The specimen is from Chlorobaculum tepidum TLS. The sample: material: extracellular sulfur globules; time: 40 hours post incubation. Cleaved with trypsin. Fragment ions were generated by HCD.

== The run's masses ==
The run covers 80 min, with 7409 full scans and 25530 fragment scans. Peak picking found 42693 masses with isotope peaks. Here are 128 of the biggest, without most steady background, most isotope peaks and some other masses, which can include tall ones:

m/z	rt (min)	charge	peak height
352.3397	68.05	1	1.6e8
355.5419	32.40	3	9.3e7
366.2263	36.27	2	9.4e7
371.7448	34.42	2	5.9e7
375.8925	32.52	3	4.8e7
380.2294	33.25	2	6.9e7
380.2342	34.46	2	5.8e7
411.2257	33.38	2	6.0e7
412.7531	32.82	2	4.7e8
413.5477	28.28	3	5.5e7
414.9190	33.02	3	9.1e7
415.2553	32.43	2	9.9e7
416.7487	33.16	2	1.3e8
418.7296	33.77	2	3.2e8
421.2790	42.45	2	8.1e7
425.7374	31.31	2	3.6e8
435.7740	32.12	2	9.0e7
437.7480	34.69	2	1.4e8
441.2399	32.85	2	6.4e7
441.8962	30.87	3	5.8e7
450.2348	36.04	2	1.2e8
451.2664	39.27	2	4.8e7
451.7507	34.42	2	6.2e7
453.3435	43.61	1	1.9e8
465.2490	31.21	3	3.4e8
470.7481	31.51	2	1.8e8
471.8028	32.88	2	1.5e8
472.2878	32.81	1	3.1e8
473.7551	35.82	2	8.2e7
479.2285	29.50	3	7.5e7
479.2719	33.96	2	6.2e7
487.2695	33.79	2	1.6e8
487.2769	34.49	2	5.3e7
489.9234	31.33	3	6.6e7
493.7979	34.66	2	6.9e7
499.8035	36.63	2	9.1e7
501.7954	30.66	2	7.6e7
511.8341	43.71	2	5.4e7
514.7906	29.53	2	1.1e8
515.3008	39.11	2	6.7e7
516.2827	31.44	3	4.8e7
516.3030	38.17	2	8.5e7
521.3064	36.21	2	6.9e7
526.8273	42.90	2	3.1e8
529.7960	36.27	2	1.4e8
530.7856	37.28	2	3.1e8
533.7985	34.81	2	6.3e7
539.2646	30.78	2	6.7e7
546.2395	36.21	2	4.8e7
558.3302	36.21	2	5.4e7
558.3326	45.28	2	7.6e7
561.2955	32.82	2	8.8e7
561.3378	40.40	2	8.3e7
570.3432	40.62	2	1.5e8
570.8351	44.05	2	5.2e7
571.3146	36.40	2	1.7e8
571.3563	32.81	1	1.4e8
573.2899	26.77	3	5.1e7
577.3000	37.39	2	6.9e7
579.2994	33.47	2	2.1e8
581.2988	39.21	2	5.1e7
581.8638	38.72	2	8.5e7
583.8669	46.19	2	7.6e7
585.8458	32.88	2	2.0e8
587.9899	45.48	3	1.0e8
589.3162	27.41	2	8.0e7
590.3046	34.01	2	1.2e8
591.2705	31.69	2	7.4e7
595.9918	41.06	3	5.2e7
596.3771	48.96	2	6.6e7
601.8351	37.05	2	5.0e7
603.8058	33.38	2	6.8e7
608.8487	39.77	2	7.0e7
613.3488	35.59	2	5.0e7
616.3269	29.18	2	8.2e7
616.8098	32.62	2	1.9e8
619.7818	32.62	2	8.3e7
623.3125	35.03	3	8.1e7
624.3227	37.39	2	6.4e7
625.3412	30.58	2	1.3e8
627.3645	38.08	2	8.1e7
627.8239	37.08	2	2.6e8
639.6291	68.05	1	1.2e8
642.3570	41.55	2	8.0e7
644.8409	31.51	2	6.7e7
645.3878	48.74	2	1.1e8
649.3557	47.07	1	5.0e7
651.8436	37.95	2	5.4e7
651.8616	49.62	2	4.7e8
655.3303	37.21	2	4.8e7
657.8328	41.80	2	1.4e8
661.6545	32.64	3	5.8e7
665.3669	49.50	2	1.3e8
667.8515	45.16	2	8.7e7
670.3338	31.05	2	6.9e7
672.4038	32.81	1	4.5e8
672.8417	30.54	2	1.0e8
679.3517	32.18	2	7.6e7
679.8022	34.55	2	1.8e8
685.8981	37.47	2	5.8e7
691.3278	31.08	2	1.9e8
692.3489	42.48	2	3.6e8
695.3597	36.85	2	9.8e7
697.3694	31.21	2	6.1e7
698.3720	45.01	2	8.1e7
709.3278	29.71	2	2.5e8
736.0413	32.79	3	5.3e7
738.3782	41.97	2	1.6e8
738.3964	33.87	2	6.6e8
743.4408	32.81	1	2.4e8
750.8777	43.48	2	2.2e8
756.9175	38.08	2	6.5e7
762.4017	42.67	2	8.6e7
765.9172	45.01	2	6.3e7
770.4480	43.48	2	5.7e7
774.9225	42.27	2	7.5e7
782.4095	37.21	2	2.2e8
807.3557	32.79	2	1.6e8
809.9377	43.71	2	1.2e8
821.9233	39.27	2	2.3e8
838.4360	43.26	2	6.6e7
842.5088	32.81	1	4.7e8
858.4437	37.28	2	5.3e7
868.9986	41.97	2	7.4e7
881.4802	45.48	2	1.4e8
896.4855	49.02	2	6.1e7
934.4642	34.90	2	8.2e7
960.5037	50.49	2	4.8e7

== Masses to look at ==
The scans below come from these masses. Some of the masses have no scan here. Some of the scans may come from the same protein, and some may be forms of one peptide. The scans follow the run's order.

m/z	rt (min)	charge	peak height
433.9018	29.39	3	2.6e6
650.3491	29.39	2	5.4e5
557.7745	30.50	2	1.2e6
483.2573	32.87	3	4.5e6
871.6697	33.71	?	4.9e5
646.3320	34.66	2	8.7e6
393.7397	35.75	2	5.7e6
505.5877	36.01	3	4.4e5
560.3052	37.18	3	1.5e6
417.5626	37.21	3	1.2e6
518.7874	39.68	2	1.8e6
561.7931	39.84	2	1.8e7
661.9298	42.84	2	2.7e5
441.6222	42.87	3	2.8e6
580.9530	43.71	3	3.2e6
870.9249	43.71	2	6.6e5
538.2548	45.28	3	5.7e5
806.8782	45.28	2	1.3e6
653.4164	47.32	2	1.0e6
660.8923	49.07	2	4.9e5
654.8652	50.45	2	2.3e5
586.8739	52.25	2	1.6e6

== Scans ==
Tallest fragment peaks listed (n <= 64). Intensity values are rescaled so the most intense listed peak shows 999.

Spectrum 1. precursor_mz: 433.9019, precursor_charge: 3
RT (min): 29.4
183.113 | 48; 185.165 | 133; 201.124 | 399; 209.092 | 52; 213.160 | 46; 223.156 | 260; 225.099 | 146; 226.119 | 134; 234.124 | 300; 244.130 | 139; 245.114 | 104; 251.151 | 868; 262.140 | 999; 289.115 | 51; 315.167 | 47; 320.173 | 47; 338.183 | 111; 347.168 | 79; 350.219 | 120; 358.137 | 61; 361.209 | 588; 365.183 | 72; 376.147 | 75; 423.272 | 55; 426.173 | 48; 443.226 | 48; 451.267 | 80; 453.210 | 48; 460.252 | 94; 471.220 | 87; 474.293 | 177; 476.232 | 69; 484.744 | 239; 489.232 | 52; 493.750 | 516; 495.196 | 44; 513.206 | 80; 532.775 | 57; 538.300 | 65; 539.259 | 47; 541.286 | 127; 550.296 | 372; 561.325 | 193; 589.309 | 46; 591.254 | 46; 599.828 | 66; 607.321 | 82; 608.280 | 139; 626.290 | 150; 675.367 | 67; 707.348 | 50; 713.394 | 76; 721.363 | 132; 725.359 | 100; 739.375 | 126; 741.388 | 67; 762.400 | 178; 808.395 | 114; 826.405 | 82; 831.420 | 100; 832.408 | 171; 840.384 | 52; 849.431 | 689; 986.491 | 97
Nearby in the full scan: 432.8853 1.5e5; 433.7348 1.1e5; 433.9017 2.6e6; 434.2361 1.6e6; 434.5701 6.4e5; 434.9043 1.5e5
First choice: TVLHSSNSLVDK
ID confidence: almost certain, 99%
Source protein: Polyprenyl synthetase (CT1206, Q8KD49)
What each peak is:
183.113 | 48 (b(2)-18); 185.165 | 133 (int. VL-28); 201.124 | 399 (b(2)); 209.092 | 52 (?); 213.160 | 46 (int. VL); 223.156 | 260 (int. LH-28); 225.099 | 146 (int. HS); 226.119 | 134 (?); 234.124 | 300 (?); 244.130 | 139 (y(2)-18); 245.114 | 104 (y(2)-17); 251.151 | 868 (int. LH); 262.140 | 999 (y(2)); 289.115 | 51 (int. SSN); 315.167 | 47 (int. NSL); 320.173 | 47 (int. LHS-18); 338.183 | 111 (int. LHS); 347.168 | 79 (?); 350.219 | 120 (int. VLH); 358.137 | 61 (?); 361.209 | 588 (y(3)); 365.183 | 72 (?); 376.147 | 75 (int. SSNS); 423.272 | 55 (a(4)); 426.173 | 48 (int. HSSN); 443.226 | 48 (?); 451.267 | 80 (b(4)); 453.210 | 48 (?); 460.252 | 94 (?); 471.220 | 87 (?); 474.293 | 177 (y(4)); 476.232 | 69 (?); 484.744 | 239 (y(9)-18(2+)); 489.232 | 52 (?); 493.750 | 516 (y(9)(2+)); 495.196 | 44 (?); 513.206 | 80 (?); 532.775 | 57 (?); 538.300 | 65 (b(5)); 539.259 | 47 (?); 541.286 | 127 (y(10)-18(2+)); 550.296 | 372 (y(10)(2+)); 561.325 | 193 (y(5)); 589.309 | 46 (?); 591.254 | 46 (?); 599.828 | 66 (y(11)(2+)); 607.321 | 82 (b(6)-18); 608.280 | 139 (?); 626.290 | 150 (?); 675.367 | 67 (y(6)); 707.348 | 50 (?); 713.394 | 76 (?); 721.363 | 132 (b(7)-18); 725.359 | 100 (?); 739.375 | 126 (b(7)); 741.388 | 67 (?); 762.400 | 178 (y(7)); 808.395 | 114 (b(8)-18); 826.405 | 82 (b(8)); 831.420 | 100 (y(8)-18); 832.408 | 171 (y(8)-17); 840.384 | 52 (?); 849.431 | 689 (y(8)); 986.491 | 97 (y(9))

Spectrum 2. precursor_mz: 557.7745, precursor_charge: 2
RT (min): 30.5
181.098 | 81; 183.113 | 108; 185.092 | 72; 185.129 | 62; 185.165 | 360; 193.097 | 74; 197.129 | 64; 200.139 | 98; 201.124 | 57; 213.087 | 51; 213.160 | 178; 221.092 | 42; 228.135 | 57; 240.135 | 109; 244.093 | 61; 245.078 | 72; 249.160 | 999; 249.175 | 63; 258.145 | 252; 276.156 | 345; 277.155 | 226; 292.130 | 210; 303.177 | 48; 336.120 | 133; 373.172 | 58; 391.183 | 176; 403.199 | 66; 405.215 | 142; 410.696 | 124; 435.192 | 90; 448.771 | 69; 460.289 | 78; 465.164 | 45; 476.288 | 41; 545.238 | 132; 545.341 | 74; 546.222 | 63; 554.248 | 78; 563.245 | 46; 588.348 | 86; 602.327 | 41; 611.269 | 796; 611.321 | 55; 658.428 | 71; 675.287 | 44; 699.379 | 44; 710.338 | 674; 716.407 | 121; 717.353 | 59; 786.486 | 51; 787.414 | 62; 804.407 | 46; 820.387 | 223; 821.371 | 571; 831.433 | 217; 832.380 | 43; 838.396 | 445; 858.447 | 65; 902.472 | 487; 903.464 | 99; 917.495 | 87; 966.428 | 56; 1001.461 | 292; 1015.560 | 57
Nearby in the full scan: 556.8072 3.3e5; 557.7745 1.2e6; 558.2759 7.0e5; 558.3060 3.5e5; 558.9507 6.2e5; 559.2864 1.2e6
First choice: LYQVGYDEK
ID confidence: almost certain, 99%
Source protein: ResB-like domain-containing protein (CT1560, Q8KC66)
What each peak is:
181.098 | 81 (?); 183.113 | 108 (?); 185.092 | 72 (?); 185.129 | 62 (?); 185.165 | 360 (?); 193.097 | 74 (int. GY-28); 197.129 | 64 (?); 200.139 | 98 (int. QV-28); 201.124 | 57 (?); 213.087 | 51 (?); 213.160 | 178 (?); 221.092 | 42 (int. GY); 228.135 | 57 (int. QV); 240.135 | 109 (?); 244.093 | 61 (?); 245.078 | 72 (int. DE); 249.160 | 999 (a(2)); 249.175 | 63 (?); 258.145 | 252 (y(2)-18); 276.156 | 345 (y(2)); 277.155 | 226 (b(2)); 292.130 | 210 (int. YQ); 303.177 | 48 (?); 336.120 | 133 (int. GYD); 373.172 | 58 (y(3)-18); 391.183 | 176 (y(3)); 403.199 | 66 (?); 405.215 | 142 (b(3)); 410.696 | 124 (y(7)-18(2+)); 435.192 | 90 (int. VGYD); 448.771 | 69 (?); 460.289 | 78 (?); 465.164 | 45 (int. GYDE); 476.288 | 41 (?); 545.238 | 132 (?); 545.341 | 74 (?); 546.222 | 63 (?); 554.248 | 78 (y(4)); 563.245 | 46 (?); 588.348 | 86 (?); 602.327 | 41 (?); 611.269 | 796 (y(5)); 611.321 | 55 (?); 658.428 | 71 (?); 675.287 | 44 (?); 699.379 | 44 (?); 710.338 | 674 (y(6)); 716.407 | 121 (?); 717.353 | 59 (?); 786.486 | 51 (?); 787.414 | 62 (?); 804.407 | 46 (?); 820.387 | 223 (y(7)-18); 821.371 | 571 (?); 831.433 | 217 (?); 832.380 | 43 (?); 838.396 | 445 (y(7)); 858.447 | 65 (?); 902.472 | 487 (?); 903.464 | 99 (?); 917.495 | 87 (?); 966.428 | 56 (?); 1001.461 | 292 (y(8)); 1015.560 | 57 (?)

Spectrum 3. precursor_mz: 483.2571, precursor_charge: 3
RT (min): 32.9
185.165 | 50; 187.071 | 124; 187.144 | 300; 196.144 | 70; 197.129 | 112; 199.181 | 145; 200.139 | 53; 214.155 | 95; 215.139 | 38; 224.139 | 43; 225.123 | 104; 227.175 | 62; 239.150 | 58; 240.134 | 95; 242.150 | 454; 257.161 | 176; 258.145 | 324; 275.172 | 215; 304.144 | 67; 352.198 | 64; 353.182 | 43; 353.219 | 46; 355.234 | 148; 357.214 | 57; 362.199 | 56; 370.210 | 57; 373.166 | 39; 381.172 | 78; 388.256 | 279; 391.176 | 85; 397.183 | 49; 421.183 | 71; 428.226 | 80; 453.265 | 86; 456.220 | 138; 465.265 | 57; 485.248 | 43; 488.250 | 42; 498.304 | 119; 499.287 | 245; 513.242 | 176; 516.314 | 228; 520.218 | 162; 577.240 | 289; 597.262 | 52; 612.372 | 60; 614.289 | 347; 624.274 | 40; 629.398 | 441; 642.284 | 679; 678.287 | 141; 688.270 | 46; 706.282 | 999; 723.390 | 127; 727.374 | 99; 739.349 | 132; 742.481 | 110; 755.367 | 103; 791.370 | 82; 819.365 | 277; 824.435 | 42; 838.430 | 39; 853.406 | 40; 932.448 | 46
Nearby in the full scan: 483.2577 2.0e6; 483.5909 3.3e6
First choice: RM(+15.99)SEGEILQIQK
ID confidence: almost certain, 99%
Source protein: Polyprenyl synthetase (CT1206, Q8KD49)
What each peak is:
185.165 | 50 (?); 187.071 | 124 (int. EG); 187.144 | 300 (?); 196.144 | 70 (?); 197.129 | 112 (?); 199.181 | 145 (int. IL-28); 200.139 | 53 (?); 214.155 | 95 (int. LQ-28); 215.139 | 38 (?); 224.139 | 43 (?); 225.123 | 104 (?); 227.175 | 62 (int. IL); 239.150 | 58 (?); 240.134 | 95 (?); 242.150 | 454 (int. LQ); 257.161 | 176 (y(2)-18); 258.145 | 324 (y(2)-17); 275.172 | 215 (y(2)); 304.144 | 67 (b(2)); 352.198 | 64 (?); 353.182 | 43 (?); 353.219 | 46 (?); 355.234 | 148 (int. ILQ); 357.214 | 57 (?); 362.199 | 56 (?); 370.210 | 57 (int. QIQ); 373.166 | 39 (b(3)-18); 381.172 | 78 (?); 388.256 | 279 (y(3)); 391.176 | 85 (b(3)); 397.183 | 49 (?); 421.183 | 71 (?); 428.226 | 80 (?); 453.265 | 86 (?); 456.220 | 138 (b(4)-64); 465.265 | 57 (?); 485.248 | 43 (?); 488.250 | 42 (?); 498.304 | 119 (y(4)-18); 499.287 | 245 (y(4)-17); 513.242 | 176 (b(5)-64); 516.314 | 228 (y(4)); 520.218 | 162 (b(4)); 577.240 | 289 (b(5)); 597.262 | 52 (?); 612.372 | 60 (y(5)-17); 614.289 | 347 (?); 624.274 | 40 (?); 629.398 | 441 (y(5)); 642.284 | 679 (b(6)-64); 678.287 | 141 (a(6)); 688.270 | 46 (b(6)-18); 706.282 | 999 (b(6)); 723.390 | 127 (?); 727.374 | 99 (?); 739.349 | 132 (?); 742.481 | 110 (y(6)); 755.367 | 103 (b(7)-64); 791.370 | 82 (a(7)); 819.365 | 277 (b(7)); 824.435 | 42 (?); 838.430 | 39 (?); 853.406 | 40 (?); 932.448 | 46 (b(8))

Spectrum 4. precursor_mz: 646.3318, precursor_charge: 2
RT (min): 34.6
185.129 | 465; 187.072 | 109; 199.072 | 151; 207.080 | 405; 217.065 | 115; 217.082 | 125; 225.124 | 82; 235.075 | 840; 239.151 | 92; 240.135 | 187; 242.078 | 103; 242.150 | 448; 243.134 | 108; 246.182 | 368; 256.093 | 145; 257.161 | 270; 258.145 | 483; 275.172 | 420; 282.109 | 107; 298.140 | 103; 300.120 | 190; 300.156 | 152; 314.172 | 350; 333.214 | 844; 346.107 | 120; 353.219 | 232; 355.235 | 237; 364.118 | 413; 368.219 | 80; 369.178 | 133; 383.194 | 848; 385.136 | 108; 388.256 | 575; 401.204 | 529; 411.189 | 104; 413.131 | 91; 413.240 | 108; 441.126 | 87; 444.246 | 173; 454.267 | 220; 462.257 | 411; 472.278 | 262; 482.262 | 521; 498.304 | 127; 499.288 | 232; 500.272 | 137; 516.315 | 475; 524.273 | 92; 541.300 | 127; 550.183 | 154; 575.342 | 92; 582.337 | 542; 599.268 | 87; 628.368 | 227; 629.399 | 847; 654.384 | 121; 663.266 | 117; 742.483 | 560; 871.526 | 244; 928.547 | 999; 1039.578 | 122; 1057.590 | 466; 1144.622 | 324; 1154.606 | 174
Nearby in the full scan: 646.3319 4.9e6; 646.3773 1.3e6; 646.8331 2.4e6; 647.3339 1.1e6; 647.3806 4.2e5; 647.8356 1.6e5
Relative to scan 3, this peptide measures about 156.10 Da lighter. Shared peaks include that scan's y(2), y(3), y(4), y(5) and y(6). Moved by the same mass: scan 3's b(3) to 235.075 (b(2) here), b(4) to 364.118 (b(3) here), b(6) to 550.183 (b(5) here), b(7) to 663.266 (b(6) here).
First choice: M(+15.99)SEGEILQIQK
ID confidence: almost certain, 99%
Source protein: Polyprenyl synthetase (CT1206, Q8KD49)
What each peak is:
185.129 | 465 (?); 187.072 | 109 (int. EG); 199.072 | 151 (int. SE-18); 207.080 | 405 (a(2)); 217.065 | 115 (b(2)-18); 217.082 | 125 (int. SE); 225.124 | 82 (int. EI-18); 235.075 | 840 (b(2)); 239.151 | 92 (?); 240.135 | 187 (?); 242.078 | 103 (?); 242.150 | 448 (int. LQ); 243.134 | 108 (int. EI); 246.182 | 368 (?); 256.093 | 145 (?); 257.161 | 270 (y(2)-18); 258.145 | 483 (y(2)-17); 275.172 | 420 (y(2)); 282.109 | 107 (?); 298.140 | 103 (?); 300.120 | 190 (b(3)-64); 300.156 | 152 (int. GEI); 314.172 | 350 (?); 333.214 | 844 (?); 346.107 | 120 (b(3)-18); 353.219 | 232 (?); 355.235 | 237 (int. ILQ); 364.118 | 413 (b(3)); 368.219 | 80 (?); 369.178 | 133 (?); 383.194 | 848 (?); 385.136 | 108 (?); 388.256 | 575 (y(3)); 401.204 | 529 (?); 411.189 | 104 (?); 413.131 | 91 (?); 413.240 | 108 (int. GEIL); 441.126 | 87 (?); 444.246 | 173 (?); 454.267 | 220 (?); 462.257 | 411 (?); 472.278 | 262 (?); 482.262 | 521 (?); 498.304 | 127 (y(4)-18); 499.288 | 232 (y(4)-17); 500.272 | 137 (?); 516.315 | 475 (y(4)); 524.273 | 92 (?); 541.300 | 127 (?); 550.183 | 154 (b(5)); 575.342 | 92 (?); 582.337 | 542 (?); 599.268 | 87 (b(6)-64); 628.368 | 227 (?); 629.399 | 847 (y(5)); 654.384 | 121 (?); 663.266 | 117 (b(6)); 742.483 | 560 (y(6)); 871.526 | 244 (y(7)); 928.547 | 999 (y(8)); 1039.578 | 122 (y(9)-18); 1057.590 | 466 (y(9)); 1144.622 | 324 (y(10)); 1154.606 | 174 (?)

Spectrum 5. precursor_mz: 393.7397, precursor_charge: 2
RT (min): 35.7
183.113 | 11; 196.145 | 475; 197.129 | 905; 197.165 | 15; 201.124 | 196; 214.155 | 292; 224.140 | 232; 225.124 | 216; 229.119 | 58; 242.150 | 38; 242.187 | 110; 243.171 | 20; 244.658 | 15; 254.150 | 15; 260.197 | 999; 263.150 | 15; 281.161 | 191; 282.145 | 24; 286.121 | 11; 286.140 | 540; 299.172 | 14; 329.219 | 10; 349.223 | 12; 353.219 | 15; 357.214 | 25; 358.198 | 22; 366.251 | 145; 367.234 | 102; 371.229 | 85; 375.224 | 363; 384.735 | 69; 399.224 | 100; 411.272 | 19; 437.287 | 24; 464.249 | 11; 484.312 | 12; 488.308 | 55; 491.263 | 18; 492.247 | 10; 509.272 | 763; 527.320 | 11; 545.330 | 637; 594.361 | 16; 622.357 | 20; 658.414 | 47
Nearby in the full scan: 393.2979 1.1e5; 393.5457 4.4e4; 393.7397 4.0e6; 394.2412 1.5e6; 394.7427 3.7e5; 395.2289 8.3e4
First choice: QLGIDIK
ID confidence: almost certain, 99%
Source protein: Polyprenyl synthetase (CT1206, Q8KD49)
What each peak is:
183.113 | 11 (?); 196.145 | 475 (?); 197.129 | 905 (?); 197.165 | 15 (?); 201.124 | 196 (int. ID-28); 214.155 | 292 (a(2)); 224.140 | 232 (b(2)-18); 225.124 | 216 (b(2)-17); 229.119 | 58 (int. ID); 242.150 | 38 (b(2)); 242.187 | 110 (y(2)-18); 243.171 | 20 (y(2)-17); 244.658 | 15 (y(4)(2+)); 254.150 | 15 (?); 260.197 | 999 (y(2)); 263.150 | 15 (?); 281.161 | 191 (b(3)-18); 282.145 | 24 (b(3)-17); 286.121 | 11 (?); 286.140 | 540 (int. GID); 299.172 | 14 (b(3)); 329.219 | 10 (?); 349.223 | 12 (?); 353.219 | 15 (?); 357.214 | 25 (y(3)-18); 358.198 | 22 (y(3)-17); 366.251 | 145 (?); 367.234 | 102 (?); 371.229 | 85 (?); 375.224 | 363 (y(3)); 384.735 | 69 (parent-18(2+)); 399.224 | 100 (int. LGID); 411.272 | 19 (?); 437.287 | 24 (?); 464.249 | 11 (?); 484.312 | 12 (?); 488.308 | 55 (y(4)); 491.263 | 18 (?); 492.247 | 10 (?); 509.272 | 763 (b(5)-18); 527.320 | 11 (y(5)-18); 545.330 | 637 (y(5)); 594.361 | 16 (?); 622.357 | 20 (b(6)-18); 658.414 | 47 (y(6))

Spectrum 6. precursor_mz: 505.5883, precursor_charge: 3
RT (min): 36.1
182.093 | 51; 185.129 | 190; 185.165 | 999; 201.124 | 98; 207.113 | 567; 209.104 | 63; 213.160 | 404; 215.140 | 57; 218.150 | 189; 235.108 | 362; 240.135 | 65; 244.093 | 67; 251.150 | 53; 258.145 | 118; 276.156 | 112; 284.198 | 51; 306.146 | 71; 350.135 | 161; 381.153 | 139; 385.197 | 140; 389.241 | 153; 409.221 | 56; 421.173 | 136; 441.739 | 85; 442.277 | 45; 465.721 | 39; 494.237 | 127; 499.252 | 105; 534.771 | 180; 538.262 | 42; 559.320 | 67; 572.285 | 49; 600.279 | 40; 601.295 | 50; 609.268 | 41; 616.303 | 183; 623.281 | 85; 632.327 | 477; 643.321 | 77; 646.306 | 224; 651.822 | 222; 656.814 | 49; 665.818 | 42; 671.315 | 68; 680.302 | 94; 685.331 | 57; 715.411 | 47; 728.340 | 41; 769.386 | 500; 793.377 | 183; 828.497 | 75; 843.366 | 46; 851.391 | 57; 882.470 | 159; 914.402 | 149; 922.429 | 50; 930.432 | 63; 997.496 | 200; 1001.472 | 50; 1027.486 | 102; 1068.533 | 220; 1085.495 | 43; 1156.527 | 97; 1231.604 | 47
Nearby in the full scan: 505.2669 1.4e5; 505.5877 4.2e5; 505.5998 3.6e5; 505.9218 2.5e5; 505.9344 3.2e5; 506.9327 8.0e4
First choice: ALESIAHFPESDAK
ID confidence: highly likely, 90%
Source protein: Polyprenyl synthetase (CT1206, Q8KD49)
What each peak is:
182.093 | 51 (?); 185.129 | 190 (b(2)); 185.165 | 999 (?); 201.124 | 98 (y(2)-17); 207.113 | 567 (?); 209.104 | 63 (?); 213.160 | 404 (?); 215.140 | 57 (?); 218.150 | 189 (y(2)); 235.108 | 362 (?); 240.135 | 65 (?); 244.093 | 67 (?); 251.150 | 53 (?); 258.145 | 118 (?); 276.156 | 112 (?); 284.198 | 51 (?); 306.146 | 71 (?); 350.135 | 161 (?); 381.153 | 139 (?); 385.197 | 140 (?); 389.241 | 153 (?); 409.221 | 56 (?); 421.173 | 136 (?); 441.739 | 85 (?); 442.277 | 45 (?); 465.721 | 39 (y(8)(2+)); 494.237 | 127 (?); 499.252 | 105 (?); 534.771 | 180 (?); 538.262 | 42 (?); 559.320 | 67 (?); 572.285 | 49 (?); 600.279 | 40 (?); 601.295 | 50 (y(11)(2+)); 609.268 | 41 (?); 616.303 | 183 (?); 623.281 | 85 (?); 632.327 | 477 (?); 643.321 | 77 (?); 646.306 | 224 (y(6)); 651.822 | 222 (?); 656.814 | 49 (y(12)-18(2+)); 665.818 | 42 (y(12)(2+)); 671.315 | 68 (?); 680.302 | 94 (?); 685.331 | 57 (?); 715.411 | 47 (?); 728.340 | 41 (?); 769.386 | 500 (?); 793.377 | 183 (y(7)); 828.497 | 75 (?); 843.366 | 46 (?); 851.391 | 57 (?); 882.470 | 159 (?); 914.402 | 149 (?); 922.429 | 50 (?); 930.432 | 63 (y(8)); 997.496 | 200 (?); 1001.472 | 50 (y(9)); 1027.486 | 102 (?); 1068.533 | 220 (?); 1085.495 | 43 (?); 1156.527 | 97 (?); 1231.604 | 47 (?)
Apparently also in the isolation window: VLAYADLHGADLEK [z=3] - b(2) at 213.160; y(2) at 276.156; b(3) at 284.198; y(3) at 389.241; y(6) at 632.327; y(7) at 769.386; y(8) at 882.470; y(9) at 997.496; y(10) at 1068.533; y(11) at 1231.604

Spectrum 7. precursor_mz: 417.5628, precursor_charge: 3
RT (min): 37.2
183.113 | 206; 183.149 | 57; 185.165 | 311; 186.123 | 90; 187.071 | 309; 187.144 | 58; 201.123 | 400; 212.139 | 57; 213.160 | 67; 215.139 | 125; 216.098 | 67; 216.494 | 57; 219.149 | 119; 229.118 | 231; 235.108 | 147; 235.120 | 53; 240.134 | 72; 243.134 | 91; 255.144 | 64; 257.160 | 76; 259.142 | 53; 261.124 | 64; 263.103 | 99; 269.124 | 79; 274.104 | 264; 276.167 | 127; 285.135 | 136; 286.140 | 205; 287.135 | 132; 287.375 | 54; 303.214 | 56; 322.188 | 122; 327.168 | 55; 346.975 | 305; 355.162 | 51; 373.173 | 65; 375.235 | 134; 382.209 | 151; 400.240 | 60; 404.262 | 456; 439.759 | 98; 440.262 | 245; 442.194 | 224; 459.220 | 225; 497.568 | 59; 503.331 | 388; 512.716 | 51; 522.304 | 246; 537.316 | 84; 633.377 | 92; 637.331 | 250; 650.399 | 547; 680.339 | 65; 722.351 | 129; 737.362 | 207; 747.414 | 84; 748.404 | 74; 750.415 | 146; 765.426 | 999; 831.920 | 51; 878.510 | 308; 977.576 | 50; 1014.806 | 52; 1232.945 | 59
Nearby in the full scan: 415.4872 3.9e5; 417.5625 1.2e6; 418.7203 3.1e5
First choice: SGEVIDFVTRK
ID confidence: almost certain, 99%
Source protein: Polyprenyl synthetase (CT1206, Q8KD49)
What each peak is:
183.113 | 206 (?); 183.149 | 57 (?); 185.165 | 311 (?); 186.123 | 90 (?); 187.071 | 309 (?); 187.144 | 58 (?); 201.123 | 400 (?); 212.139 | 57 (?); 213.160 | 67 (?); 215.139 | 125 (?); 216.098 | 67 (?); 216.494 | 57 (?); 219.149 | 119 (?); 229.118 | 231 (?); 235.108 | 147 (?); 235.120 | 53 (?); 240.134 | 72 (?); 243.134 | 91 (?); 255.144 | 64 (?); 257.160 | 76 (?); 259.142 | 53 (?); 261.124 | 64 (?); 263.103 | 99 (?); 269.124 | 79 (?); 274.104 | 264 (b(3)); 276.167 | 127 (?); 285.135 | 136 (?); 286.140 | 205 (int. GEV); 287.135 | 132 (?); 287.375 | 54 (?); 303.214 | 56 (y(2)); 322.188 | 122 (?); 327.168 | 55 (?); 346.975 | 305 (?); 355.162 | 51 (b(4)-18); 373.173 | 65 (b(4)); 375.235 | 134 (?); 382.209 | 151 (?); 400.240 | 60 (?); 404.262 | 456 (y(3)); 439.759 | 98 (y(7)(2+)); 440.262 | 245 (?); 442.194 | 224 (?); 459.220 | 225 (?); 497.568 | 59 (?); 503.331 | 388 (y(4)); 512.716 | 51 (?); 522.304 | 246 (?); 537.316 | 84 (?); 633.377 | 92 (y(5)-17); 637.331 | 250 (?); 650.399 | 547 (y(5)); 680.339 | 65 (?); 722.351 | 129 (?); 737.362 | 207 (?); 747.414 | 84 (y(6)-18); 748.404 | 74 (y(6)-17); 750.415 | 146 (?); 765.426 | 999 (y(6)); 831.920 | 51 (?); 878.510 | 308 (y(7)); 977.576 | 50 (y(8)); 1014.806 | 52 (?); 1232.945 | 59 (?)

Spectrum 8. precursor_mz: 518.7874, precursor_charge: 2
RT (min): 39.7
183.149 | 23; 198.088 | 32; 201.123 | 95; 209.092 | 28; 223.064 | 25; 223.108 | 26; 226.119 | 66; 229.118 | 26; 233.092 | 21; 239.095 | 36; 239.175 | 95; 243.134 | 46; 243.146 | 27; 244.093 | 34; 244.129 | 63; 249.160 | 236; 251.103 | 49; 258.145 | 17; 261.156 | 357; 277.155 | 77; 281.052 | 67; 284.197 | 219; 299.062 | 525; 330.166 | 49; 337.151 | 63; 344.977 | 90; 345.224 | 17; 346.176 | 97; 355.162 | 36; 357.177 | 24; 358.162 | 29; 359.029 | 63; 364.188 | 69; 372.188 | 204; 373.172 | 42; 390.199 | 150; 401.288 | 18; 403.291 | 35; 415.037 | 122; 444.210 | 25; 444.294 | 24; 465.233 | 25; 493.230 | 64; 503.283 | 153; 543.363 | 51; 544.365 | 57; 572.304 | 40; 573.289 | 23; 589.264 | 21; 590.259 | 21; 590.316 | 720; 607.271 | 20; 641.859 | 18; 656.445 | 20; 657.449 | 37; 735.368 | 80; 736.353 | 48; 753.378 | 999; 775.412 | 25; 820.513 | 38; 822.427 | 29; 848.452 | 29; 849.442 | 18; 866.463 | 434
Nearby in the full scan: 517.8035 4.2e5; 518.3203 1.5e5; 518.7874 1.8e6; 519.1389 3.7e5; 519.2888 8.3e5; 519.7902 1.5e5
First choice: GLLYSLENK
ID confidence: almost certain, 99%
Source protein: Polyprenyl synthetase (CT1206, Q8KD49)
What each peak is:
183.149 | 23 (?); 198.088 | 32 (?); 201.123 | 95 (int. SL); 209.092 | 28 (?); 223.064 | 25 (?); 223.108 | 26 (int. YS-28); 226.119 | 66 (?); 229.118 | 26 (?); 233.092 | 21 (int. YS-18); 239.095 | 36 (?); 239.175 | 95 (?); 243.134 | 46 (int. LE); 243.146 | 27 (y(2)-18); 244.093 | 34 (int. EN); 244.129 | 63 (y(2)-17); 249.160 | 236 (int. LY-28); 251.103 | 49 (int. YS); 258.145 | 17 (?); 261.156 | 357 (y(2)); 277.155 | 77 (int. LY); 281.052 | 67 (?); 284.197 | 219 (b(3)); 299.062 | 525 (?); 330.166 | 49 (int. SLE); 337.151 | 63 (?); 344.977 | 90 (?); 345.224 | 17 (?); 346.176 | 97 (int. LYS-18); 355.162 | 36 (?); 357.177 | 24 (int. LEN); 358.162 | 29 (?); 359.029 | 63 (?); 364.188 | 69 (int. LYS); 372.188 | 204 (y(3)-18); 373.172 | 42 (y(3)-17); 390.199 | 150 (y(3)); 401.288 | 18 (?); 403.291 | 35 (?); 415.037 | 122 (?); 444.210 | 25 (int. SLEN); 444.294 | 24 (?); 465.233 | 25 (?); 493.230 | 64 (int. YSLE); 503.283 | 153 (y(4)); 543.363 | 51 (?); 544.365 | 57 (?); 572.304 | 40 (y(5)-18); 573.289 | 23 (y(5)-17); 589.264 | 21 (?); 590.259 | 21 (?); 590.316 | 720 (y(5)); 607.271 | 20 (?); 641.859 | 18 (?); 656.445 | 20 (?); 657.449 | 37 (?); 735.368 | 80 (y(6)-18); 736.353 | 48 (y(6)-17); 753.378 | 999 (y(6)); 775.412 | 25 (?); 820.513 | 38 (?); 822.427 | 29 (?); 848.452 | 29 (y(7)-18); 849.442 | 18 (y(7)-17); 866.463 | 434 (y(7))
Apparently also in the isolation window: GSAYIVVGLR [z=2] - y(3) at 345.224; y(4) at 444.294; y(5) at 543.363; y(6) at 656.445

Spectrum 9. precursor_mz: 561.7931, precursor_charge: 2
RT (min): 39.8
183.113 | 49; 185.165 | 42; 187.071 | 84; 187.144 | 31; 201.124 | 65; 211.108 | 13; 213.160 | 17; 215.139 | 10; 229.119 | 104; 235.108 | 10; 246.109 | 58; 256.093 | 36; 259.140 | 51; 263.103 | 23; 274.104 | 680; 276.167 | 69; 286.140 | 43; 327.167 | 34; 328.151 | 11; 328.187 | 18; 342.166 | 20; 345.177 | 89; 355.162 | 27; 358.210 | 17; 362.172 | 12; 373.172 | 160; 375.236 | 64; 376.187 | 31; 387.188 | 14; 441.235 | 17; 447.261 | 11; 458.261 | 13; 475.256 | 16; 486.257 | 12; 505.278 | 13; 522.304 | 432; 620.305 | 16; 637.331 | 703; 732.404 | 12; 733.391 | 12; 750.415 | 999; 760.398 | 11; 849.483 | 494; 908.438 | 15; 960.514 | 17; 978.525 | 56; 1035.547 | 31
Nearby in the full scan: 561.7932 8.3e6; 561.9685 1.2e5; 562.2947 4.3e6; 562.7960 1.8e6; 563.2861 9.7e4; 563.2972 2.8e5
Compared with scan 7, this peptide measures about 128.09 Da lighter. Shared peaks include scan 7's b(3) and b(4). Moved by the same mass: scan 7's y(3) to 276.167 (y(2) here), y(4) to 375.236 (y(3) here), y(5) to 522.304 (y(4) here), y(6) to 637.331 (y(5) here), y(7) to 750.415 (y(6) here).
First choice: SGEVIDFVTR
ID confidence: almost certain, 99%
Source protein: Polyprenyl synthetase (CT1206, Q8KD49)
What each peak is:
183.113 | 49 (int. VT-18); 185.165 | 42 (int. VI-28); 187.071 | 84 (int. GE); 187.144 | 31 (?); 201.124 | 65 (int. VT); 211.108 | 13 (int. EV-18); 213.160 | 17 (int. VI); 215.139 | 10 (?); 229.119 | 104 (int. EV); 235.108 | 10 (int. DF-28); 246.109 | 58 (a(3)); 256.093 | 36 (b(3)-18); 259.140 | 51 (y(2)-17); 263.103 | 23 (int. DF); 274.104 | 680 (b(3)); 276.167 | 69 (y(2)); 286.140 | 43 (int. GEV); 327.167 | 34 (?); 328.151 | 11 (?); 328.187 | 18 (int. VID); 342.166 | 20 (?); 345.177 | 89 (a(4)); 355.162 | 27 (b(4)-18); 358.210 | 17 (y(3)-17); 362.172 | 12 (int. DFV); 373.172 | 160 (b(4)); 375.236 | 64 (y(3)); 376.187 | 31 (int. IDF); 387.188 | 14 (?); 441.235 | 17 (?); 447.261 | 11 (?); 458.261 | 13 (a(5)); 475.256 | 16 (int. VIDF); 486.257 | 12 (b(5)); 505.278 | 13 (y(4)-17); 522.304 | 432 (y(4)); 620.305 | 16 (y(5)-17); 637.331 | 703 (y(5)); 732.404 | 12 (y(6)-18); 733.391 | 12 (y(6)-17); 750.415 | 999 (y(6)); 760.398 | 11 (?); 849.483 | 494 (y(7)); 908.438 | 15 (?); 960.514 | 17 (y(8)-18); 978.525 | 56 (y(8)); 1035.547 | 31 (y(9))

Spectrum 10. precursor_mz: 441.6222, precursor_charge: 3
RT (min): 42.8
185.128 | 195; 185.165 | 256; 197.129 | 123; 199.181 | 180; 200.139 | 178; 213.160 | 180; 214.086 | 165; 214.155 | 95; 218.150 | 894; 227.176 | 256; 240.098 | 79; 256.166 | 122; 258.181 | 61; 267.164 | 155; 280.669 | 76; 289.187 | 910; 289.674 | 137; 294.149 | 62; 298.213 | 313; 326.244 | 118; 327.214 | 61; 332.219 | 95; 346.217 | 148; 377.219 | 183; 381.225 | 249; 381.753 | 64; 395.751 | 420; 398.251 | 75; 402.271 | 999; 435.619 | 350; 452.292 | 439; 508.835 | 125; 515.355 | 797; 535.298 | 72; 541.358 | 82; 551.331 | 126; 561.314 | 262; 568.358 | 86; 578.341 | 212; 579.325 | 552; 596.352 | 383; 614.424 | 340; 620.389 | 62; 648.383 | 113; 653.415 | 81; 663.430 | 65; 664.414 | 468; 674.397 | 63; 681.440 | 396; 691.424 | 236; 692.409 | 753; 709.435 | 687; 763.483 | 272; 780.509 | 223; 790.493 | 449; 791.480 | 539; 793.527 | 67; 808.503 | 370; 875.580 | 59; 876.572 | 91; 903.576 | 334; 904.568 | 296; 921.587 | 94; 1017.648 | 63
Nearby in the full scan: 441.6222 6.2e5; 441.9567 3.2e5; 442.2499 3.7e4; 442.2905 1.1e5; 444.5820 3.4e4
First choice: QIRPTLVILAAK
ID confidence: almost certain, 99%
Source protein: Polyprenyl synthetase (CT1206, Q8KD49)
What each peak is:
185.128 | 195 (int. LA); 185.165 | 256 (int. LV-28); 197.129 | 123 (?); 199.181 | 180 (int. IL-28); 200.139 | 178 (y(2)-18); 213.160 | 180 (int. LV); 214.086 | 165 (?); 214.155 | 95 (a(2)); 218.150 | 894 (y(2)); 227.176 | 256 (int. IL); 240.098 | 79 (?); 256.166 | 122 (int. LAA); 258.181 | 61 (y(5)(2+)); 267.164 | 155 (?); 280.669 | 76 (?); 289.187 | 910 (y(3)); 289.674 | 137 (b(5)-18(2+)); 294.149 | 62 (?); 298.213 | 313 (int. ILA); 326.244 | 118 (int. LVI); 327.214 | 61 (?); 332.219 | 95 (?); 346.217 | 148 (b(6)-18(2+)); 377.219 | 183 (?); 381.225 | 249 (b(3)-17); 381.753 | 64 (?); 395.751 | 420 (b(7)-18(2+)); 398.251 | 75 (b(3)); 402.271 | 999 (y(4)); 435.619 | 350 (parent-18(3+)); 452.292 | 439 (b(8)-18(2+)); 508.835 | 125 (b(9)-18(2+)); 515.355 | 797 (y(5)); 535.298 | 72 (?); 541.358 | 82 (y(10)(2+)); 551.331 | 126 (?); 561.314 | 262 (?); 568.358 | 86 (a(5)); 578.341 | 212 (b(5)-18); 579.325 | 552 (b(5)-17); 596.352 | 383 (b(5)); 614.424 | 340 (y(6)); 620.389 | 62 (?); 648.383 | 113 (?); 653.415 | 81 (?); 663.430 | 65 (?); 664.414 | 468 (?); 674.397 | 63 (?); 681.440 | 396 (a(6)); 691.424 | 236 (b(6)-18); 692.409 | 753 (b(6)-17); 709.435 | 687 (b(6)); 763.483 | 272 (?); 780.509 | 223 (a(7)); 790.493 | 449 (b(7)-18); 791.480 | 539 (b(7)-17); 793.527 | 67 (?); 808.503 | 370 (b(7)); 875.580 | 59 (?); 876.572 | 91 (?); 903.576 | 334 (b(8)-18); 904.568 | 296 (b(8)-17); 921.587 | 94 (b(8)); 1017.648 | 63 (b(9)-17)

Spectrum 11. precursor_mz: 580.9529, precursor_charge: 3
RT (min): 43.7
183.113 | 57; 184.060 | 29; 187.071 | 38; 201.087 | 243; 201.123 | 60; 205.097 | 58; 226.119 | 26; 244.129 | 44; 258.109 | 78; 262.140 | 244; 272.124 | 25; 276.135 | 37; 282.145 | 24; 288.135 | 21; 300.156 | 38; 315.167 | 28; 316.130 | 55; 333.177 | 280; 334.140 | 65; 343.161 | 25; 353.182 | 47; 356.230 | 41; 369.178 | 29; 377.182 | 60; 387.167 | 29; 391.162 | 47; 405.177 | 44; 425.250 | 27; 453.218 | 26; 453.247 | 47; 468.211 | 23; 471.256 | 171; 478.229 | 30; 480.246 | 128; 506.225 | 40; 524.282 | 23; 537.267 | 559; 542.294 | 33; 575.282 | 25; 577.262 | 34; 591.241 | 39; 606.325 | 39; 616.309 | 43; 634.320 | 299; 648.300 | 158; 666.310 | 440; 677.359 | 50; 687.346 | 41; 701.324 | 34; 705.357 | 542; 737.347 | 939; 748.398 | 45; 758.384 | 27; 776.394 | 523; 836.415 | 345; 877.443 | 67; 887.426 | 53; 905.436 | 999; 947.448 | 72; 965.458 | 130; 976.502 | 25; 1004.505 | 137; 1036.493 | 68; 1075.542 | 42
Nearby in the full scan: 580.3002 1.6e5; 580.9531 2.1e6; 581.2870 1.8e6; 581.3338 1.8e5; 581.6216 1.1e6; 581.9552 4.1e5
First choice: KGGLDYAAEVAEGFADK
ID confidence: almost certain, 99%
Source protein: Polyprenyl synthetase (CT1206, Q8KD49)
What each peak is:
183.113 | 57 (?); 184.060 | 29 (?); 187.071 | 38 (int. EG); 201.087 | 243 (int. AE); 201.123 | 60 (?); 205.097 | 58 (int. GF); 226.119 | 26 (b(3)-17); 244.129 | 44 (y(2)-18); 258.109 | 78 (int. AEG); 262.140 | 244 (y(2)); 272.124 | 25 (int. AAE); 276.135 | 37 (int. GFA); 282.145 | 24 (int. AEV-18); 288.135 | 21 (?); 300.156 | 38 (int. AEV); 315.167 | 28 (y(3)-18); 316.130 | 55 (int. EGF-18); 333.177 | 280 (y(3)); 334.140 | 65 (int. EGF); 343.161 | 25 (int. GGLD); 353.182 | 47 (b(7)(2+)); 356.230 | 41 (b(4)); 369.178 | 29 (y(7)(2+)); 377.182 | 60 (?); 387.167 | 29 (?); 391.162 | 47 (int. GFAD); 405.177 | 44 (int. AEGF); 425.250 | 27 (?); 453.218 | 26 (b(9)(2+)); 453.247 | 47 (b(5)-18); 468.211 | 23 (?); 471.256 | 171 (b(5)); 478.229 | 30 (?); 480.246 | 128 (y(4)); 506.225 | 40 (?); 524.282 | 23 (?); 537.267 | 559 (y(5)); 542.294 | 33 (?); 575.282 | 25 (parent-17(3+)); 577.262 | 34 (?); 591.241 | 39 (?); 606.325 | 39 (a(6)); 616.309 | 43 (b(6)-18); 634.320 | 299 (b(6)); 648.300 | 158 (y(6)-18); 666.310 | 440 (y(6)); 677.359 | 50 (a(7)); 687.346 | 41 (b(7)-18); 701.324 | 34 (?); 705.357 | 542 (b(7)); 737.347 | 939 (y(7)); 748.398 | 45 (a(8)); 758.384 | 27 (b(8)-18); 776.394 | 523 (b(8)); 836.415 | 345 (y(8)); 877.443 | 67 (a(9)); 887.426 | 53 (b(9)-18); 905.436 | 999 (b(9)); 947.448 | 72 (y(9)-18); 965.458 | 130 (y(9)); 976.502 | 25 (?); 1004.505 | 137 (b(10)); 1036.493 | 68 (y(10)); 1075.542 | 42 (b(11))

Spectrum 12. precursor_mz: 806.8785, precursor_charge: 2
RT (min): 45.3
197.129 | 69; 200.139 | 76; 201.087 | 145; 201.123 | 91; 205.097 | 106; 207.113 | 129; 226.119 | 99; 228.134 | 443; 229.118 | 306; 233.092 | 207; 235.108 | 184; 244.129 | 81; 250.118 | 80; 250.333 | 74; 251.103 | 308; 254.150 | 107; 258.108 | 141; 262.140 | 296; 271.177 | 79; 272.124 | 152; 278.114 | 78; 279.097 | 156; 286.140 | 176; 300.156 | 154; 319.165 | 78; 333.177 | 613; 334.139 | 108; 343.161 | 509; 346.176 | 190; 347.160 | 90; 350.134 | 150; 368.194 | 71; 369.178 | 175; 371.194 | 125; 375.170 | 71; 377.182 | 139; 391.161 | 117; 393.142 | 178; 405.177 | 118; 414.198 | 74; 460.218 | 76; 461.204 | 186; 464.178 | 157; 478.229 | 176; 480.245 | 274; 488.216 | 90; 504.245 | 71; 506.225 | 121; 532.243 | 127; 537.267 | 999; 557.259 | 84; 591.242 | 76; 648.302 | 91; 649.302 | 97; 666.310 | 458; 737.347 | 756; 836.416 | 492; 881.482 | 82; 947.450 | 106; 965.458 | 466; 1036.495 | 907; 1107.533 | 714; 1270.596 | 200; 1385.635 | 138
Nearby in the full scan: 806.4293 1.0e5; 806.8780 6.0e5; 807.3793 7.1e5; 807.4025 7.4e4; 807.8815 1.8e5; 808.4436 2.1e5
Compared with scan 11, this peptide measures about 128.09 Da lighter. The peaks in common include scan 11's y(3), y(4), y(5), y(6), y(7), y(8), y(9) and y(10). Moved by the same mass: scan 11's b(4) to 228.134 (b(3) here), b(5) to 343.161 (b(4) here), b(6) to 506.225 (b(5) here), b(8) to 648.302 (b(7) here), b(11) to 947.450 (b(10) here).
First choice: GGLDYAAEVAEGFADK
ID confidence: almost certain, 99%
Source protein: Polyprenyl synthetase (CT1206, Q8KD49)
What each peak is:
197.129 | 69 (?); 200.139 | 76 (a(3)); 201.087 | 145 (int. AE); 201.123 | 91 (int. LD-28); 205.097 | 106 (int. GF); 207.113 | 129 (int. YA-28); 226.119 | 99 (?); 228.134 | 443 (b(3)); 229.118 | 306 (int. LD); 233.092 | 207 (?); 235.108 | 184 (int. YA); 244.129 | 81 (y(2)-18); 250.118 | 80 (?); 250.333 | 74 (?); 251.103 | 308 (int. DY-28); 254.150 | 107 (?); 258.108 | 141 (int. AEG); 262.140 | 296 (y(2)); 271.177 | 79 (?); 272.124 | 152 (int. AAE); 278.114 | 78 (?); 279.097 | 156 (int. DY); 286.140 | 176 (int. GLD); 300.156 | 154 (int. AEV); 319.165 | 78 (?); 333.177 | 613 (y(3)); 334.139 | 108 (int. EGF); 343.161 | 509 (b(4)); 346.176 | 190 (?); 347.160 | 90 (?); 350.134 | 150 (int. DYA); 368.194 | 71 (?); 369.178 | 175 (?); 371.194 | 125 (int. AAEV); 375.170 | 71 (?); 377.182 | 139 (?); 391.161 | 117 (int. GFAD); 393.142 | 178 (?); 405.177 | 118 (int. AEGF); 414.198 | 74 (?); 460.218 | 76 (?); 461.204 | 186 (?); 464.178 | 157 (?); 478.229 | 176 (a(5)); 480.245 | 274 (y(4)); 488.216 | 90 (b(5)-18); 504.245 | 71 (?); 506.225 | 121 (b(5)); 532.243 | 127 (?); 537.267 | 999 (y(5)); 557.259 | 84 (?); 591.242 | 76 (?); 648.302 | 91 (b(7)); 649.302 | 97 (?); 666.310 | 458 (y(6)); 737.347 | 756 (y(7)); 836.416 | 492 (y(8)); 881.482 | 82 (?); 947.450 | 106 (b(10)); 965.458 | 466 (y(9)); 1036.495 | 907 (y(10)); 1107.533 | 714 (y(11)); 1270.596 | 200 (y(12)); 1385.635 | 138 (y(13))

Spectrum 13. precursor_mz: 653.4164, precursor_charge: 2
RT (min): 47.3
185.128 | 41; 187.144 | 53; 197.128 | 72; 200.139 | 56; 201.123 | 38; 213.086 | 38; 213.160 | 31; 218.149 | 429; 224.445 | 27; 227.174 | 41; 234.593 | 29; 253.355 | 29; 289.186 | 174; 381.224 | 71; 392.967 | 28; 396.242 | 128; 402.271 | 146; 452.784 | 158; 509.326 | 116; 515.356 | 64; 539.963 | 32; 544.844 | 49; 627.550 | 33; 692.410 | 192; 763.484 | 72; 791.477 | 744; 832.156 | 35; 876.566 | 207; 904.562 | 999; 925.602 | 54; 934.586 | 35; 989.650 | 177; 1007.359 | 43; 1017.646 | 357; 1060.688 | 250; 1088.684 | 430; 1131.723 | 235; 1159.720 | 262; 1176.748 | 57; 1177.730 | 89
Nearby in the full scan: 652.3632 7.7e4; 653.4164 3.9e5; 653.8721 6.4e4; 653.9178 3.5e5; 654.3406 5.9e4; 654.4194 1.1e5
Relative to scan 10, this peptide measures about 17.03 Da lighter. Shared peaks include scan 10's y(2), y(3), y(4) and y(5). Shifted by that mass: scan 10's b(3) to 381.224, b(6) to 692.410, b(7) to 791.477, b(8) to 904.562.
First choice: (-17.03)-QIRPTLVILAAK
ID confidence: almost certain, 99%
Source protein: Polyprenyl synthetase (CT1206, Q8KD49)
What each peak is:
185.128 | 41 (int. LA); 187.144 | 53 (?); 197.128 | 72 (a(2)); 200.139 | 56 (y(2)-18); 201.123 | 38 (y(2)-17); 213.086 | 38 (?); 213.160 | 31 (int. LV); 218.149 | 429 (y(2)); 224.445 | 27 (?); 227.174 | 41 (int. IL); 234.593 | 29 (?); 253.355 | 29 (?); 289.186 | 174 (y(3)); 381.224 | 71 (b(3)); 392.967 | 28 (?); 396.242 | 128 (b(7)(2+)); 402.271 | 146 (y(4)); 452.784 | 158 (b(8)(2+)); 509.326 | 116 (b(9)(2+)); 515.356 | 64 (y(5)); 539.963 | 32 (?); 544.844 | 49 (b(10)(2+)); 627.550 | 33 (?); 692.410 | 192 (b(6)); 763.484 | 72 (a(7)); 791.477 | 744 (b(7)); 832.156 | 35 (?); 876.566 | 207 (a(8)); 904.562 | 999 (b(8)); 925.602 | 54 (y(9)); 934.586 | 35 (?); 989.650 | 177 (a(9)); 1007.359 | 43 (?); 1017.646 | 357 (b(9)); 1060.688 | 250 (a(10)); 1088.684 | 430 (b(10)); 1131.723 | 235 (a(11)); 1159.720 | 262 (b(11)); 1176.748 | 57 (?); 1177.730 | 89 (?)

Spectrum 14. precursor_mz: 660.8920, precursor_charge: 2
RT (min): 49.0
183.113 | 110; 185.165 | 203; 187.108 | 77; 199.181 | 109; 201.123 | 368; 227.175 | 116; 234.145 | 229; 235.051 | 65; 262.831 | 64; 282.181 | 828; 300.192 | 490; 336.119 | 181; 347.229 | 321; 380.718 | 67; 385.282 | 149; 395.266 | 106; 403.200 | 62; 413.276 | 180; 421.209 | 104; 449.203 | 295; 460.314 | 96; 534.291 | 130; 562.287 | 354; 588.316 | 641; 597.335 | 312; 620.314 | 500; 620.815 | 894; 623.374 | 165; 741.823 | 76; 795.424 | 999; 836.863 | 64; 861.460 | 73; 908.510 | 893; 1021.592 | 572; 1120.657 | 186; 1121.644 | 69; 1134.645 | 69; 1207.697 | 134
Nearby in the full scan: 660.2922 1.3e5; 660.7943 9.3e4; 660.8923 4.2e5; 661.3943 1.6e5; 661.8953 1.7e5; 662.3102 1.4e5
First choice: ISVLIGDYLLSK
ID confidence: almost certain, 99%
Source protein: Polyprenyl synthetase (CT1206, Q8KD49)
What each peak is:
183.113 | 110 (b(2)-18); 185.165 | 203 (?); 187.108 | 77 (int. SV); 199.181 | 109 (int. LI-28); 201.123 | 368 (b(2)); 227.175 | 116 (int. LI); 234.145 | 229 (y(2)); 235.051 | 65 (?); 262.831 | 64 (?); 282.181 | 828 (b(3)-18); 300.192 | 490 (b(3)); 336.119 | 181 (int. GDY); 347.229 | 321 (y(3)); 380.718 | 67 (?); 385.282 | 149 (a(4)); 395.266 | 106 (b(4)-18); 403.200 | 62 (?); 413.276 | 180 (b(4)); 421.209 | 104 (?); 449.203 | 295 (int. IGDY); 460.314 | 96 (y(4)); 534.291 | 130 (?); 562.287 | 354 (?); 588.316 | 641 (?); 597.335 | 312 (?); 620.314 | 500 (?); 620.815 | 894 (?); 623.374 | 165 (y(5)); 741.823 | 76 (?); 795.424 | 999 (y(7)); 836.863 | 64 (?); 861.460 | 73 (?); 908.510 | 893 (y(8)); 1021.592 | 572 (y(9)); 1120.657 | 186 (y(10)); 1121.644 | 69 (?); 1134.645 | 69 (?); 1207.697 | 134 (y(11))

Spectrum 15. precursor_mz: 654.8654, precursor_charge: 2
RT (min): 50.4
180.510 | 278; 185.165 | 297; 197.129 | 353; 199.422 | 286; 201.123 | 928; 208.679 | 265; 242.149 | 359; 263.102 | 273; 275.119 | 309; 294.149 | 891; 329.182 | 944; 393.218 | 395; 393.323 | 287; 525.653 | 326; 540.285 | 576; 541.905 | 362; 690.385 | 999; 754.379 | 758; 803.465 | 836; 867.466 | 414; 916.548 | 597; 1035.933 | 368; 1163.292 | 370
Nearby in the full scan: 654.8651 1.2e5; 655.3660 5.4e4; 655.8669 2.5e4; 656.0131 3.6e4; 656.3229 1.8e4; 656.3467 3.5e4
First choice: SLQLLVDFVM(+15.99)K
ID confidence: almost certain, 99%
Source protein: Polyprenyl synthetase (CT1206, Q8KD49)
What each peak is:
180.510 | 278 (?); 185.165 | 297 (?); 197.129 | 353 (?); 199.422 | 286 (?); 201.123 | 928 (b(2)); 208.679 | 265 (?); 242.149 | 359 (int. LQ); 263.102 | 273 (int. DF); 275.119 | 309 (?); 294.149 | 891 (y(2)); 329.182 | 944 (b(3)); 393.218 | 395 (y(3)); 393.323 | 287 (?); 525.653 | 326 (?); 540.285 | 576 (y(4)); 541.905 | 362 (?); 690.385 | 999 (y(6)-64); 754.379 | 758 (y(6)); 803.465 | 836 (y(7)-64); 867.466 | 414 (y(7)); 916.548 | 597 (y(8)-64); 1035.933 | 368 (?); 1163.292 | 370 (?)

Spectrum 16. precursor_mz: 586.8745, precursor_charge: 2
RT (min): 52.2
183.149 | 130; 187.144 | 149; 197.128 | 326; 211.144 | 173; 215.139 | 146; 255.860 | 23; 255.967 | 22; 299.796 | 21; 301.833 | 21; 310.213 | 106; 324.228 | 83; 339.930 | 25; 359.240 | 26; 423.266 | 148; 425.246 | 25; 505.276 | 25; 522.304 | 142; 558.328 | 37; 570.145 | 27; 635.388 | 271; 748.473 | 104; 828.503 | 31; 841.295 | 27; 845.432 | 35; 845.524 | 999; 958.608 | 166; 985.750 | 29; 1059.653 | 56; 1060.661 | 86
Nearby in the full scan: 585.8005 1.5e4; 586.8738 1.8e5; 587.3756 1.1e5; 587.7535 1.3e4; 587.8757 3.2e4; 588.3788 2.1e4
First choice: ITLPLIYALR
ID confidence: almost certain, 99%
Source protein: Polyprenyl synthetase (CT1206, Q8KD49)
What each peak is:
183.149 | 130 (int. LP-28); 187.144 | 149 (a(2)); 197.128 | 326 (b(2)-18); 211.144 | 173 (int. LP); 215.139 | 146 (b(2)); 255.860 | 23 (?); 255.967 | 22 (?); 299.796 | 21 (?); 301.833 | 21 (?); 310.213 | 106 (b(3)-18); 324.228 | 83 (int. LPL); 339.930 | 25 (?); 359.240 | 26 (y(3)); 423.266 | 148 (y(7)(2+)); 425.246 | 25 (?); 505.276 | 25 (y(4)-17); 522.304 | 142 (y(4)); 558.328 | 37 (int. PLIYA); 570.145 | 27 (?); 635.388 | 271 (y(5)); 748.473 | 104 (y(6)); 828.503 | 31 (y(7)-17); 841.295 | 27 (?); 845.432 | 35 (?); 845.524 | 999 (y(7)); 958.608 | 166 (y(8)); 985.750 | 29 (?); 1059.653 | 56 (y(9)); 1060.661 | 86 (?)

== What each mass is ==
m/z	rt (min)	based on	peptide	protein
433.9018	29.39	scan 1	TVLHSSNSLVDK	Polyprenyl synthetase (Q8KD49)
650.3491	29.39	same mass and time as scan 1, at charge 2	TVLHSSNSLVDK	Polyprenyl synthetase (Q8KD49)
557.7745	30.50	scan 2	LYQVGYDEK	ResB-like domain-containing protein (Q8KC66)
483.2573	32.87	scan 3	RM(+15.99)SEGEILQIQK	Polyprenyl synthetase (Q8KD49)
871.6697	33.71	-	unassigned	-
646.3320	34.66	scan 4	M(+15.99)SEGEILQIQK	Polyprenyl synthetase (Q8KD49)
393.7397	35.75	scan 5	QLGIDIK	Polyprenyl synthetase (Q8KD49)
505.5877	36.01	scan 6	ALESIAHFPESDAK	Polyprenyl synthetase (Q8KD49)
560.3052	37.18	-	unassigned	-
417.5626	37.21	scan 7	SGEVIDFVTRK	Polyprenyl synthetase (Q8KD49)
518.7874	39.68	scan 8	GLLYSLENK	Polyprenyl synthetase (Q8KD49)
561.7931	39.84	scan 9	SGEVIDFVTR	Polyprenyl synthetase (Q8KD49)
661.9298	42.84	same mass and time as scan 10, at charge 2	QIRPTLVILAAK	Polyprenyl synthetase (Q8KD49)
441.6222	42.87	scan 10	QIRPTLVILAAK	Polyprenyl synthetase (Q8KD49)
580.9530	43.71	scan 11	KGGLDYAAEVAEGFADK	Polyprenyl synthetase (Q8KD49)
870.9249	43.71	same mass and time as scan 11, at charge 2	KGGLDYAAEVAEGFADK	Polyprenyl synthetase (Q8KD49)
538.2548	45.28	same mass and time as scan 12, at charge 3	GGLDYAAEVAEGFADK	Polyprenyl synthetase (Q8KD49)
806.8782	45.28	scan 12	GGLDYAAEVAEGFADK	Polyprenyl synthetase (Q8KD49)
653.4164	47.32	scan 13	(-17.03)-QIRPTLVILAAK	Polyprenyl synthetase (Q8KD49)
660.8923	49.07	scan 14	ISVLIGDYLLSK	Polyprenyl synthetase (Q8KD49)
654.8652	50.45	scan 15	SLQLLVDFVM(+15.99)K	Polyprenyl synthetase (Q8KD49)
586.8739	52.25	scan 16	ITLPLIYALR	Polyprenyl synthetase (Q8KD49)

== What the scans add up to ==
- Scans 1, 3, 4, 5, 6, 7, 8, 9, 10, 11, 12, 13, 14, 15 and 16: 14 peptides of Polyprenyl synthetase (CT1206, Q8KD49). These scans cover residues 23-34, 46-57, 107-127, 141-152, 226-232, 236-245, 269-309 and 311-321 of its 324 residues.